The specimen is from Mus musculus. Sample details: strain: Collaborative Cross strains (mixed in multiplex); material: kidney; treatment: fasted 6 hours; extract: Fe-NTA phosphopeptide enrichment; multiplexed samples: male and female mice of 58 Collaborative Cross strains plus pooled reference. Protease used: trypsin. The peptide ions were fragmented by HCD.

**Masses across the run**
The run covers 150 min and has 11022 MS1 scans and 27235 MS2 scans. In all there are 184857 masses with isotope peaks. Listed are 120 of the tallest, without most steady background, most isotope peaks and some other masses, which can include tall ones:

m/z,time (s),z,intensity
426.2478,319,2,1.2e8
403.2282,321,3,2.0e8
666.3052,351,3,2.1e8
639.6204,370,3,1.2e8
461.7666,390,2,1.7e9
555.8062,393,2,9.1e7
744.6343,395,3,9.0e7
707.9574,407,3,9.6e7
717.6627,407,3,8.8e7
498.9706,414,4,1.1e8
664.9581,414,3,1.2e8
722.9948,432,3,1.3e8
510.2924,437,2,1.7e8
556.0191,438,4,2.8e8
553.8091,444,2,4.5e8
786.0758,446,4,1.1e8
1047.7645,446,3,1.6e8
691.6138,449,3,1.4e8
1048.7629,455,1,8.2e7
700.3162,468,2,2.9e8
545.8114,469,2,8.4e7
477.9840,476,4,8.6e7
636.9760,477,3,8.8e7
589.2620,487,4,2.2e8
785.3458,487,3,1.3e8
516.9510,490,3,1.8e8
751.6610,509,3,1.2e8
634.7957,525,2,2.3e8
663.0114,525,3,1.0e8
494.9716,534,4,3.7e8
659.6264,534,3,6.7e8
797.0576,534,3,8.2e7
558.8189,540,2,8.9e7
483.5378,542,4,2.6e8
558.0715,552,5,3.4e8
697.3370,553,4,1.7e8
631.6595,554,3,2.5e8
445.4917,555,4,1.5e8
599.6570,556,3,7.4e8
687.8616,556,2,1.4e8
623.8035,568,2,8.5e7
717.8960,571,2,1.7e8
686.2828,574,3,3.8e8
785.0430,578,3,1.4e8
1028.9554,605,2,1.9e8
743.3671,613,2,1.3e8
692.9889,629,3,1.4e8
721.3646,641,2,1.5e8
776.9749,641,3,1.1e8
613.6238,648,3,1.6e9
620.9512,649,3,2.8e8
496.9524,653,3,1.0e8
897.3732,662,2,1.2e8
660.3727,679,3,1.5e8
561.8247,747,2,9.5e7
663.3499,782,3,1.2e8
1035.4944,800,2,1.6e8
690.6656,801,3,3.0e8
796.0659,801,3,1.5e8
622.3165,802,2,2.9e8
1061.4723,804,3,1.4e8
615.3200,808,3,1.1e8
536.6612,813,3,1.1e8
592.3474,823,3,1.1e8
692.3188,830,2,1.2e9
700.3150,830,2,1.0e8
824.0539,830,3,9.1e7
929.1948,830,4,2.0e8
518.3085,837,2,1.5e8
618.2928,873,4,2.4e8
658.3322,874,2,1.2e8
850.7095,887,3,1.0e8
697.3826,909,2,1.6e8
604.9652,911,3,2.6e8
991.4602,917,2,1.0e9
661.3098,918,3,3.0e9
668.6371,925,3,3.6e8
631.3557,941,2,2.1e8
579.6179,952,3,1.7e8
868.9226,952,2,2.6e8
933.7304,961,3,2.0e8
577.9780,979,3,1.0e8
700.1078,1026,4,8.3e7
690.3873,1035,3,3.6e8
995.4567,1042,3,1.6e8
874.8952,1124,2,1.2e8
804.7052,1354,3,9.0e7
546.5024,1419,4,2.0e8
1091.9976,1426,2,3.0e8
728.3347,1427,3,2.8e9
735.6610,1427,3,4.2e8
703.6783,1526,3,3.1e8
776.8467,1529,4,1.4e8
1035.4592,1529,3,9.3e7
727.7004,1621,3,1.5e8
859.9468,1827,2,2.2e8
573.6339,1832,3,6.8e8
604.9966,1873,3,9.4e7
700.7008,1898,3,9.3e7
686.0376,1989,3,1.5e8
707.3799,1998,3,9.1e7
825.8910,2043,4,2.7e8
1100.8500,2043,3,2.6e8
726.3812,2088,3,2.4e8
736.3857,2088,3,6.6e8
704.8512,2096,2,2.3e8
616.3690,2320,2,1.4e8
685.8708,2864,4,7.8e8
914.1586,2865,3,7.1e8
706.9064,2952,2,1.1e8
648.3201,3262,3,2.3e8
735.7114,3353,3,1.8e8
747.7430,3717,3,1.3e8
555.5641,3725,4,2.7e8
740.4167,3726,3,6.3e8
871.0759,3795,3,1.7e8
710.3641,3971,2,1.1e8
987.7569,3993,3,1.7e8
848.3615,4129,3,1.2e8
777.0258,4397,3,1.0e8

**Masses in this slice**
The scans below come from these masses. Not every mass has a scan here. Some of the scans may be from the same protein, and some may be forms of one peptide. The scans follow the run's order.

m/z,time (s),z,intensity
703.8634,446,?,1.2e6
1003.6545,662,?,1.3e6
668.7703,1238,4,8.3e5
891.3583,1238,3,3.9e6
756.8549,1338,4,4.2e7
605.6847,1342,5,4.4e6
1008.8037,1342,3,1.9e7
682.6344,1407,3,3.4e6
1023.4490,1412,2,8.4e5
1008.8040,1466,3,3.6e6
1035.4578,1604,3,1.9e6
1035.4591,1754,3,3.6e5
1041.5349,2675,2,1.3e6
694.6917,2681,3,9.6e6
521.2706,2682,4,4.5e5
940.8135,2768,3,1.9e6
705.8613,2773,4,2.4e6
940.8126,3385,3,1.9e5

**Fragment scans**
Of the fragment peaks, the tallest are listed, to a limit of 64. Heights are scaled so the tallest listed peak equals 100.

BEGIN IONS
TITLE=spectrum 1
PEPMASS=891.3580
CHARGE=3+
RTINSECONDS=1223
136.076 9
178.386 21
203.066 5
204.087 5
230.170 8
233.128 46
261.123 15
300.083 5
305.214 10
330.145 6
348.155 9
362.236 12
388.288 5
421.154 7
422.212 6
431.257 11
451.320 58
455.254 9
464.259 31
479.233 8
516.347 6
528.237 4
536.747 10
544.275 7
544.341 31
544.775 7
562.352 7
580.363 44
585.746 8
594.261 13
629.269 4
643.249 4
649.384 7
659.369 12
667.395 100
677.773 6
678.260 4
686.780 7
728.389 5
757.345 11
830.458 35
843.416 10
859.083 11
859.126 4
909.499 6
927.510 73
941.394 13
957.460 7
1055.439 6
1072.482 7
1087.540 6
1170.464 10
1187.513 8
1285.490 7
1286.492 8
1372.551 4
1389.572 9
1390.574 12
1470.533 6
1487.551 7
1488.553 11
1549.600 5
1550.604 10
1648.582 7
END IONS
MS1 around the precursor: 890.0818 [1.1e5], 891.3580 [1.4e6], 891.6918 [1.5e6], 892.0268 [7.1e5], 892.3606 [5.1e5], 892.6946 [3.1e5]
Rank 1: [TMTpro]-GS[Phospho]LDS[Phospho]DNDDSDC[Carbamidomethyl]PYSEK[TMTpro] (99%)
What each peak is:
- y3, 667.40
- y5, 927.51
- y1, 451.32
- internal PY-CO, 233.13
- y2, 580.36
- y4, 830.46
- y5++, 464.26
- b3-H3PO4, 544.34
- internal PY, 261.12
- b6-H3PO4, 941.39
- b4-H3PO4, 659.37
- b1, 362.24
- b2-H3PO4, 431.26
- b11-H3PO4 isotope, 1488.55
- b4, 757.35
- intact tag, 305.21
- b8-H3PO4, 1170.46
- internal PYS, 348.16
- y5-H2O++, 455.25
- Imm-Y, 136.08
- b9-H3PO4 isotope, 1286.49
- b11-H3PO4, 1487.55
- internal C[Carbamidomethyl]PY, 421.15
- y6++ isotope, 544.78
- b9-H3PO4, 1285.49
- y6++, 544.28
- y2-H2O, 562.35
- y3-H2O, 649.38
- b7-H3PO4, 1055.44
- internal PYS-H2O, 330.15
- y6, 1087.54
- y5-H2O, 909.50
- internal DS, 203.07

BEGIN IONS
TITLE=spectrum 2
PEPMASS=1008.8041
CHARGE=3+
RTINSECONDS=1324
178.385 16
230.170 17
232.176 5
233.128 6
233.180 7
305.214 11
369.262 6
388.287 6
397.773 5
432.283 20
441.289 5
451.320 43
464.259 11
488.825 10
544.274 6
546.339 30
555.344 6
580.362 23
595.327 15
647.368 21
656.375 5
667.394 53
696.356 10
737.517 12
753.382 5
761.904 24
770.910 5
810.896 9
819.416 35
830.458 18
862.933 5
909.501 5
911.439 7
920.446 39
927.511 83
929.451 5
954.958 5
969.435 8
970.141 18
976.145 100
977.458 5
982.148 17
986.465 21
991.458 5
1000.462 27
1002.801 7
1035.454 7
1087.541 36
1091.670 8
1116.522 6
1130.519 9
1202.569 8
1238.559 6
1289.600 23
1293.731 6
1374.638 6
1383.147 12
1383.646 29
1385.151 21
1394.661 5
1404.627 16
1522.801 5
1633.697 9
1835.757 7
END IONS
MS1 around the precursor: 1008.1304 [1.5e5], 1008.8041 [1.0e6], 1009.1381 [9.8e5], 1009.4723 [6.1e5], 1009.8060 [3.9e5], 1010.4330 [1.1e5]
Relative to scan 1, this peptide measures about 352.34 Da heavier. Shared peaks include scan 1's y1, y2, y3, y4, y5, y5++, y6 and y6++.
Rank 1: [TMTpro]-K[TMTpro]GS[Phospho]LDSDNDDSDC[Carbamidomethyl]PYSEK[TMTpro] (99%)
What each peak is:
- prec-H3PO4+++, 976.15
- y5, 927.51
- y3, 667.39
- y1, 451.32
- b12-H3PO4++, 920.45
- y6, 1087.54
- b10-H3PO4++, 819.42
- b5-H3PO4++, 546.34
- b13-H3PO4++, 1000.46
- b9-H3PO4++, 761.90
- y2, 580.36
- y8, 1289.60
- b7-H3PO4++, 647.37
- b3-H3PO4++, 432.28
- y4, 830.46
- y9, 1404.63
- b5++, 595.33
- b1, 737.52
- y5++, 464.26
- intact tag, 305.21
- b4-H3PO4++, 488.83
- b7++, 696.36
- b15-H3PO4++, 1130.52
- b9++, 810.90
- y11, 1633.70
- b12++, 969.44
- b5-H3PO4, 1091.67
- y7, 1202.57
- y13, 1835.76
- prec-H2O+++, 1002.80
- b17-H3PO4++, 1238.56
- y6++, 544.27
- b7-H3PO4, 1293.73
- b1++, 369.26
- b11-H3PO4++, 862.93
- b9-H3PO4, 1522.80
- y5-H2O, 909.50
- b2++, 397.77
- b8++, 753.38

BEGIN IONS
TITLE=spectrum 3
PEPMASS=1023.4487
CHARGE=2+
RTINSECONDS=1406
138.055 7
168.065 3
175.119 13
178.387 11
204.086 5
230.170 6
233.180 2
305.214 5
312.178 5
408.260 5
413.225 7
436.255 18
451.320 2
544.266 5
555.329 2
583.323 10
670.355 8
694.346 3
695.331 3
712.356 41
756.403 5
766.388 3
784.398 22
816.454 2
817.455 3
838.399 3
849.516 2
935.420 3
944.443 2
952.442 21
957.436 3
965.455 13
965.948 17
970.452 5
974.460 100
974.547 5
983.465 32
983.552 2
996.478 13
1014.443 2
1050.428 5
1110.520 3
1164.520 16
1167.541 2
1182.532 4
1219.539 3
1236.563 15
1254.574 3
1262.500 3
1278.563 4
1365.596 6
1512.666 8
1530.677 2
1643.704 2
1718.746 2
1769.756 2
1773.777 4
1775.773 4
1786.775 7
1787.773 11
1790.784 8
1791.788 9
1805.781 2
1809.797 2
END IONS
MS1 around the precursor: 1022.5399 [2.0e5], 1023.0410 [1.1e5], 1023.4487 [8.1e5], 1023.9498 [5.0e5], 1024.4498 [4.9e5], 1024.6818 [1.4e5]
Rank 1: [TMTpro]-MFSNPDNGS[Phospho]PAMTHR (99%)
What each peak is:
- prec-H3PO4++, 974.46
- y6, 712.36
- b4, 784.40
- y9-H3PO4, 952.44
- b1, 436.26
- y11-H3PO4, 1164.52
- b9-H3PO4, 1236.56
- b6, 996.48
- y1, 175.12
- b2, 583.32
- y14-H3PO4, 1512.67
- b3, 670.36
- y3, 413.23
- y13-H3PO4, 1365.60
- intact tag, 305.21
- a1, 408.26
- y2, 312.18
- y4, 544.27
- a4, 756.40
- y12-H3PO4, 1278.56
- y6-H2O, 694.35
- b7, 1110.52
- y8-H3PO4, 838.40
- y6-NH3, 695.33
- y11, 1262.50
- b4-H2O, 766.39
- prec-H2O++, 1014.44
- a2, 555.33
- b8, 1167.54

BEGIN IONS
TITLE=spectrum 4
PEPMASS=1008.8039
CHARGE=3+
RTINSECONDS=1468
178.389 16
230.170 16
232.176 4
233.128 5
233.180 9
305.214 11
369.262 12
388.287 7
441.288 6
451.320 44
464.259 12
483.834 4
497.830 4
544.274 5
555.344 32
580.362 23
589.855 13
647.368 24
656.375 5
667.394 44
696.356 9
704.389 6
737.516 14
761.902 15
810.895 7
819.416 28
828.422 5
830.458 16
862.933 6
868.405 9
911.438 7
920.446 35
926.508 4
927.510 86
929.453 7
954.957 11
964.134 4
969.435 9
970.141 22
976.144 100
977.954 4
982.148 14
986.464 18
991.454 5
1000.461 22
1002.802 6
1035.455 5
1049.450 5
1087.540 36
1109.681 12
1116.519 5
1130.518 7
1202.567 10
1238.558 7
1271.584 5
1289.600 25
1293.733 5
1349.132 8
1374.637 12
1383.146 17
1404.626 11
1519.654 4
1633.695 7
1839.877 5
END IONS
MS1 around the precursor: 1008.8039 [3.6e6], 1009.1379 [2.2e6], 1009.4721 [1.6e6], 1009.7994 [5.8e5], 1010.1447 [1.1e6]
Same precursor as scan 2, but 2 min later. A modification may sit on another residue here, which would move the fragments between the two sites. Recurring here: that scan's y5, y5++, y6, y6++, y7, y8, y9 and y11.
Rank 1: [TMTpro]-K[TMTpro]GSLDS[Phospho]DNDDSDC[Carbamidomethyl]PYSEK[TMTpro] (99%)
What each peak is:
- prec-H3PO4+++, 976.14
- y5, 927.51
- y1, 451.32
- y3, 667.39
- y6, 1087.54
- b12-H3PO4++, 920.45
- b5++, 555.34
- b10-H3PO4++, 819.42
- y8, 1289.60
- b7-H3PO4++, 647.37
- y2, 580.36
- b13-H3PO4++, 1000.46
- y4, 830.46
- b9-H3PO4++, 761.90
- b1, 737.52
- b6-H3PO4++, 589.86
- y5++, 464.26
- b1++, 369.26
- b5, 1109.68
- y9, 1404.63
- intact tag, 305.21
- y7, 1202.57
- b12++, 969.44
- b10++, 868.41
- b7++, 696.36
- b17-H3PO4++, 1238.56
- b15-H3PO4++, 1130.52
- y11, 1633.70
- b9++, 810.90
- prec-H2O+++, 1002.80
- b11-H3PO4++, 862.93
- b3++, 441.29
- b8-H3PO4++, 704.39
- b13++, 1049.45
- b12-H3PO4, 1839.88
- b7-H3PO4, 1293.73
- y6++, 544.27
- y8-H2O, 1271.58
- b4++, 497.83
- y10, 1519.65

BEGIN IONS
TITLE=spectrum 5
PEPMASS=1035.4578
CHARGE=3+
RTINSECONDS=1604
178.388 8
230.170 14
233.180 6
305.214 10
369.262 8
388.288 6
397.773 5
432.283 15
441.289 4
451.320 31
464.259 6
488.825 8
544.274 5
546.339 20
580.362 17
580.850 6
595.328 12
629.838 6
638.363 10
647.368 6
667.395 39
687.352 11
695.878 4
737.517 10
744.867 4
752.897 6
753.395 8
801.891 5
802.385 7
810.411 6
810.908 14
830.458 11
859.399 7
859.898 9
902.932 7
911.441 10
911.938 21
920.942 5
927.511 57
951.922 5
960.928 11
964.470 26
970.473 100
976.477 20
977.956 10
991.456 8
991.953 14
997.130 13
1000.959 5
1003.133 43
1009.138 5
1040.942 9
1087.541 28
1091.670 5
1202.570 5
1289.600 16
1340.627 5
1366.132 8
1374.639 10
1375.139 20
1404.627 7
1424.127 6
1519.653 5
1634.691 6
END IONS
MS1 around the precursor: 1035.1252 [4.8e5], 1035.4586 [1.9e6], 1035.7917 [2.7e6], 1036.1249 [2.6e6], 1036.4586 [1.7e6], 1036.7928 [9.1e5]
Relative to scan 2, the neutral mass is about 79.96 Da heavier. The peaks in common include scan 2's y4, y5, y5++, y6, y6++, y7, y8 and y9.
Rank 1: [TMTpro]-K[TMTpro]GS[Phospho]LDS[Phospho]DNDDSDC[Carbamidomethyl]PYSEK[TMTpro] (99%)
What each peak is:
- y5, 927.51
- y3, 667.40
- y1, 451.32
- y6, 1087.54
- b5-H3PO4++, 546.34
- y2, 580.36
- y8, 1289.60
- b3-H3PO4++, 432.28
- b5++, 595.33
- b7-H3PO4++, 687.35
- y4, 830.46
- b1, 737.52
- intact tag, 305.21
- b10-H3PO4++ isotope, 859.90
- b1++, 369.26
- b4-H3PO4++, 488.83
- b9-H3PO4++ isotope, 802.39
- y9, 1404.63
- b10-H3PO4++, 859.40
- y5++, 464.26
- b6-H3PO4++, 629.84
- y7, 1202.57
- y10, 1519.65
- b9-H3PO4++, 801.89
- y6++, 544.27
- b2++, 397.77
- b5-H3PO4, 1091.67

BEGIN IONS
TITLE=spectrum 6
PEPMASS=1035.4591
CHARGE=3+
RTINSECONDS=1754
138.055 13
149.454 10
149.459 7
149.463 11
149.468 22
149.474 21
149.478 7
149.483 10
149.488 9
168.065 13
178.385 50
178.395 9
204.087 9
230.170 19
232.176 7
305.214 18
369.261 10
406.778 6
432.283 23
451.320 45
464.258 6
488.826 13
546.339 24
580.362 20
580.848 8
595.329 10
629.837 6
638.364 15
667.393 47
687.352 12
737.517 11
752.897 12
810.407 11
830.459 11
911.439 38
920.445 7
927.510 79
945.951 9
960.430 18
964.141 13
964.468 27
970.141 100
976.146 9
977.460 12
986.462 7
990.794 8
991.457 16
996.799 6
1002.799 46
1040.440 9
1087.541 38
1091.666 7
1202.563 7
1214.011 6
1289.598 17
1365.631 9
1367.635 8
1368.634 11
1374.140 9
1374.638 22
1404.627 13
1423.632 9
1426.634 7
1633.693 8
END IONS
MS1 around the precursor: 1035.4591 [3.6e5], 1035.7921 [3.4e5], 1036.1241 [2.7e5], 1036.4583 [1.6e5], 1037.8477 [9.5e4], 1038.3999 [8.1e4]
The same precursor as scan 5, but 3 min later. Recurring here: that scan's y3, y4, y5, y5++, y6, y7, y8 and y9.
Rank 1: [TMTpro]-K[TMTpro]GS[Phospho]LDS[Phospho]DNDDSDC[Carbamidomethyl]PYSEK[TMTpro] (99%)
What each peak is:
- y5, 927.51
- y3, 667.39
- prec-H3PO4+++, 1002.80
- y1, 451.32
- y6, 1087.54
- b5-H3PO4++, 546.34
- b3-H3PO4++, 432.28
- y2, 580.36
- b12-H3PO4++, 960.43
- intact tag, 305.21
- y8, 1289.60
- b4-H3PO4++, 488.83
- y9, 1404.63
- b7-H3PO4++, 687.35
- b1, 737.52
- y4, 830.46
- b5++, 595.33
- b1++, 369.26
- b13-H3PO4++, 1040.44
- y11, 1633.69
- y7, 1202.56
- b5-H3PO4, 1091.67
- b6-H3PO4++, 629.84
- y5++, 464.26
- b16-H3PO4++, 1214.01

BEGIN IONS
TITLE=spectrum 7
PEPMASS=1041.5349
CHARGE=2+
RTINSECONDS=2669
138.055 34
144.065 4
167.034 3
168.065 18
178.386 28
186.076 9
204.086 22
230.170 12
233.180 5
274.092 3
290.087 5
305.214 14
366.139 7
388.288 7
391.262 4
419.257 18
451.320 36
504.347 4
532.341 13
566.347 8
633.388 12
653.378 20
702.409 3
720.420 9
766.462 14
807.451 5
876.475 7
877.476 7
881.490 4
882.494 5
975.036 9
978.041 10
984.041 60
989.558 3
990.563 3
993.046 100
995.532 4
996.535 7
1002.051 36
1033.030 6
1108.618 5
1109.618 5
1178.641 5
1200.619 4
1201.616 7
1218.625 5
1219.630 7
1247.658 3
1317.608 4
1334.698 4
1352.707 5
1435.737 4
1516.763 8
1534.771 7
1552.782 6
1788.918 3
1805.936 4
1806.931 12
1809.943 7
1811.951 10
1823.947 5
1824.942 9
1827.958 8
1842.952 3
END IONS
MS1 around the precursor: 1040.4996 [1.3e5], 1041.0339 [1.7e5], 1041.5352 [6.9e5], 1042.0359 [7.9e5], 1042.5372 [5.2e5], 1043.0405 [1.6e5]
Rank 1: [TMTpro]-NLTSSS[Phospho]LNDISDK[TMTpro] (90%) / [TMTpro]-NLTSS[Phospho]SLNDISDK[TMTpro] (5%)
What each peak is for the leading candidate:
- y1, 451.32
- y3, 653.38
- b1, 419.26
- y4, 766.46
- intact tag, 305.21
- b2, 532.34
- b3, 633.39
- b4, 720.42
- y2, 566.35
- b9-H3PO4 isotope, 1219.63
- b6-H3PO4 isotope, 877.48
- b6-H3PO4, 876.48
- b5, 807.45
- y7 isotope, 1109.62
- y7, 1108.62
- b9-H3PO4, 1218.63
- a2, 504.35
- y5, 881.49
- y6, 995.53
- a1, 391.26
- b7-H3PO4 isotope, 990.56
- b4-H2O, 702.41
- b7-H3PO4, 989.56

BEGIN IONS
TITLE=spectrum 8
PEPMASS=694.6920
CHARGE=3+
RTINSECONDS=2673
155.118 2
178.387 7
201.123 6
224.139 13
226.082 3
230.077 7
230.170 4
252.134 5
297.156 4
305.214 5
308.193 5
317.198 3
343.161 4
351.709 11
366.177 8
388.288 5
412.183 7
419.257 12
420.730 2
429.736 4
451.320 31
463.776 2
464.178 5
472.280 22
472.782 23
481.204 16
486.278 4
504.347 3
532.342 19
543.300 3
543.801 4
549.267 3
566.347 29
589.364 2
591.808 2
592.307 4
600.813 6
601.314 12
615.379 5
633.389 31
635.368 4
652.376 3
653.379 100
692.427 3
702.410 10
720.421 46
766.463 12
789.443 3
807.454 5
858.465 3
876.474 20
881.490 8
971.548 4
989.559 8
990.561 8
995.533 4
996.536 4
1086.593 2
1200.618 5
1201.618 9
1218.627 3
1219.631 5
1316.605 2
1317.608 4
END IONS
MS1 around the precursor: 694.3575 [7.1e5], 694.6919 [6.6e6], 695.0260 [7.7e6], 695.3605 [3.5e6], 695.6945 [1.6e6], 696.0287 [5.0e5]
The same neutral mass as scan 7, at another charge and at about the same time. Recurring here: scan 7's b4, b5, y1, y2, y3, y4, y5 and y6.
Rank 1: [TMTpro]-NLTSSS[Phospho]LNDISDK[TMTpro] (90%)
What each peak is:
- y3, 653.38
- b4, 720.42
- b3, 633.39
- y1, 451.32
- y2, 566.35
- b6-H3PO4, 876.47
- b2, 532.34
- y4, 766.46
- b1, 419.26
- b4-H2O, 702.41
- b7-H3PO4 isotope, 990.56
- y5, 881.49
- b7-H3PO4, 989.56
- internal ND, 230.08
- internal IS, 201.12
- intact tag, 305.21
- b5, 807.45
- b3-H2O, 615.38
- internal LND, 343.16
- y3-H2O, 635.37
- y6 isotope, 996.54
- y6, 995.53
- b9-H3PO4, 1218.63
- a2, 504.35
- a4, 692.43
- b5-H2O, 789.44
- b9, 1316.61

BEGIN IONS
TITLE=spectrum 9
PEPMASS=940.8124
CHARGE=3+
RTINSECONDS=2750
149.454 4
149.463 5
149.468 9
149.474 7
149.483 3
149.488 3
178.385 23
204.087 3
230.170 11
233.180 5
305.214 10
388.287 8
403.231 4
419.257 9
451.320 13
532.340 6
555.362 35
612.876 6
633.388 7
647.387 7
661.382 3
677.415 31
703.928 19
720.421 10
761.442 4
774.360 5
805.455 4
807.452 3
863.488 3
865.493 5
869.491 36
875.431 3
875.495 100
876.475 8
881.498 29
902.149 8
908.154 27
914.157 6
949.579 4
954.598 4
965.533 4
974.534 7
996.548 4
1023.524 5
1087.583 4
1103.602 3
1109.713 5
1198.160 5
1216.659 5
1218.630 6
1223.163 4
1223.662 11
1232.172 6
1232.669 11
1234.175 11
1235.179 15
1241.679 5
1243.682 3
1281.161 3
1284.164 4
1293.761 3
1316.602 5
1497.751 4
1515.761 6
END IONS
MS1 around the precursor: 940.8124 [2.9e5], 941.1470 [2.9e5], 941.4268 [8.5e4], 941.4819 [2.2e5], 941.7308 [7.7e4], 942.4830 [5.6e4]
Compared with scan 7, the neutral mass is about 738.36 Da heavier. Shared peaks include that scan's b1, b2, b3, b4, b5 and y1.
Rank 1: [TMTpro]-NLTSSS[Phospho]LNDIS[Phospho]DK[TMTpro]PEK[TMTpro] (90%) / [TMTpro]-NLTSS[Phospho]SLNDIS[Phospho]DK[TMTpro]PEK[TMTpro] (10%)
What each peak is for the leading candidate:
- y4++, 555.36
- y3, 677.42
- prec-H3PO4+++, 908.15
- y7-H3PO4++, 703.93
- y1, 451.32
- b4, 720.42
- intact tag, 305.21
- b1, 419.26
- b6-H3PO4, 876.48
- y6-H3PO4++, 647.39
- b3, 633.39
- b2, 532.34
- b9-H3PO4, 1218.63
- y5++, 612.88
- b13-H3PO4++, 1023.52
- y4, 1109.71
- b9, 1316.60
- y8-H3PO4++, 761.44
- y6-H3PO4, 1293.76
- b5, 807.45
- b8-H3PO4, 1103.60

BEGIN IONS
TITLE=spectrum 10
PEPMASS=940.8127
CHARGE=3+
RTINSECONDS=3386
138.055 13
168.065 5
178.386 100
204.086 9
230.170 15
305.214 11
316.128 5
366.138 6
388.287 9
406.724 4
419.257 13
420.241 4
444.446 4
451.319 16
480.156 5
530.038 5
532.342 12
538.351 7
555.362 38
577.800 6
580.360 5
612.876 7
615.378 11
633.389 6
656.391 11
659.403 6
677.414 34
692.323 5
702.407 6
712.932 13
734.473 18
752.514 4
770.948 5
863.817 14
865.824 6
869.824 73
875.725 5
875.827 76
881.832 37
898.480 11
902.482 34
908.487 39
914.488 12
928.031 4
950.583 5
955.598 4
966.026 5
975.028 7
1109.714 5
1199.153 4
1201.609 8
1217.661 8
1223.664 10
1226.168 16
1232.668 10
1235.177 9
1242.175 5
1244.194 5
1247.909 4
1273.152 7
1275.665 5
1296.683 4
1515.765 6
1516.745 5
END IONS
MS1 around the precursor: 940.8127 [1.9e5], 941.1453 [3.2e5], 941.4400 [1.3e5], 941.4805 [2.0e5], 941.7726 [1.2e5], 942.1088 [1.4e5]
Rank 1: [TMTpro]-NLTS[Phospho]S[Phospho]SLNDISDK[TMTpro]PEK[TMTpro] (40%) / [TMTpro]-NLTS[Phospho]SS[Phospho]LNDISDK[TMTpro]PEK[TMTpro] (30%) / [TMTpro]-NLTSS[Phospho]S[Phospho]LNDISDK[TMTpro]PEK[TMTpro] (20%)
What each peak is for the leading candidate:
- y4++, 555.36
- y3, 677.41
- y1, 451.32
- b1, 419.26
- y7++, 712.93
- b2, 532.34
- intact tag, 305.21
- y6++, 656.39
- b3-H2O, 615.38
- y5++, 612.88
- b3, 633.39
- y3-H2O, 659.40
- b4-H3PO4, 702.41
- y4, 1109.71
- y2, 580.36

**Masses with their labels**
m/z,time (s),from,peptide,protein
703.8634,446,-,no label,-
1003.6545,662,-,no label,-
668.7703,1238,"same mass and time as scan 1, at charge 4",[TMTpro]-GS[Phospho]LDS[Phospho]DNDDSDC[Carbamidomethyl]PYSEK[TMTpro],Slc4a4
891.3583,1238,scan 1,[TMTpro]-GS[Phospho]LDS[Phospho]DNDDSDC[Carbamidomethyl]PYSEK[TMTpro],Slc4a4
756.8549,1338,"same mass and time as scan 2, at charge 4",[TMTpro]-K[TMTpro]GS[Phospho]LDSDNDDSDC[Carbamidomethyl]PYSEK[TMTpro],Slc4a4
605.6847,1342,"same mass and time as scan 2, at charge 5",[TMTpro]-K[TMTpro]GS[Phospho]LDSDNDDSDC[Carbamidomethyl]PYSEK[TMTpro],Slc4a4
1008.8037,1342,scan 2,[TMTpro]-K[TMTpro]GS[Phospho]LDSDNDDSDC[Carbamidomethyl]PYSEK[TMTpro],Slc4a4
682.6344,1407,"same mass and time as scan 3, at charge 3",[TMTpro]-MFSNPDNGS[Phospho]PAMTHR,Slc4a4
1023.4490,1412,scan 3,[TMTpro]-MFSNPDNGS[Phospho]PAMTHR,Slc4a4
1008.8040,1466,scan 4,[TMTpro]-K[TMTpro]GSLDS[Phospho]DNDDSDC[Carbamidomethyl]PYSEK[TMTpro],Slc4a4
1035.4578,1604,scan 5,[TMTpro]-K[TMTpro]GS[Phospho]LDS[Phospho]DNDDSDC[Carbamidomethyl]PYSEK[TMTpro],Slc4a4
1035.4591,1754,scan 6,[TMTpro]-K[TMTpro]GS[Phospho]LDS[Phospho]DNDDSDC[Carbamidomethyl]PYSEK[TMTpro],Slc4a4
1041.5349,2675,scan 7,[TMTpro]-NLTSSS[Phospho]LNDISDK[TMTpro] (site uncertain),Slc4a4
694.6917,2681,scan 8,[TMTpro]-NLTSSS[Phospho]LNDISDK[TMTpro],Slc4a4
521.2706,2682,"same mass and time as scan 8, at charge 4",[TMTpro]-NLTSSS[Phospho]LNDISDK[TMTpro],Slc4a4
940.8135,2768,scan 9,[TMTpro]-NLTSSS[Phospho]LNDIS[Phospho]DK[TMTpro]PEK[TMTpro] (site uncertain),Slc4a4
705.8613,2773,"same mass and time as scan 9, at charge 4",[TMTpro]-NLTSSS[Phospho]LNDIS[Phospho]DK[TMTpro]PEK[TMTpro] (site uncertain),Slc4a4
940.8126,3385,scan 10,[TMTpro]-NLTS[Phospho]S[Phospho]SLNDISDK[TMTpro]PEK[TMTpro] (site uncertain),Slc4a4

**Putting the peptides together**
- Scans 1, 2, 3, 4, 5, 6, 7, 8, 9 and 10: 5 peptides of Electrogenic sodium bicarbonate cotransporter 1 (Slc4a4, O88343). These scans cover residues 237-267 and 1024-1041 of its 1079 residues.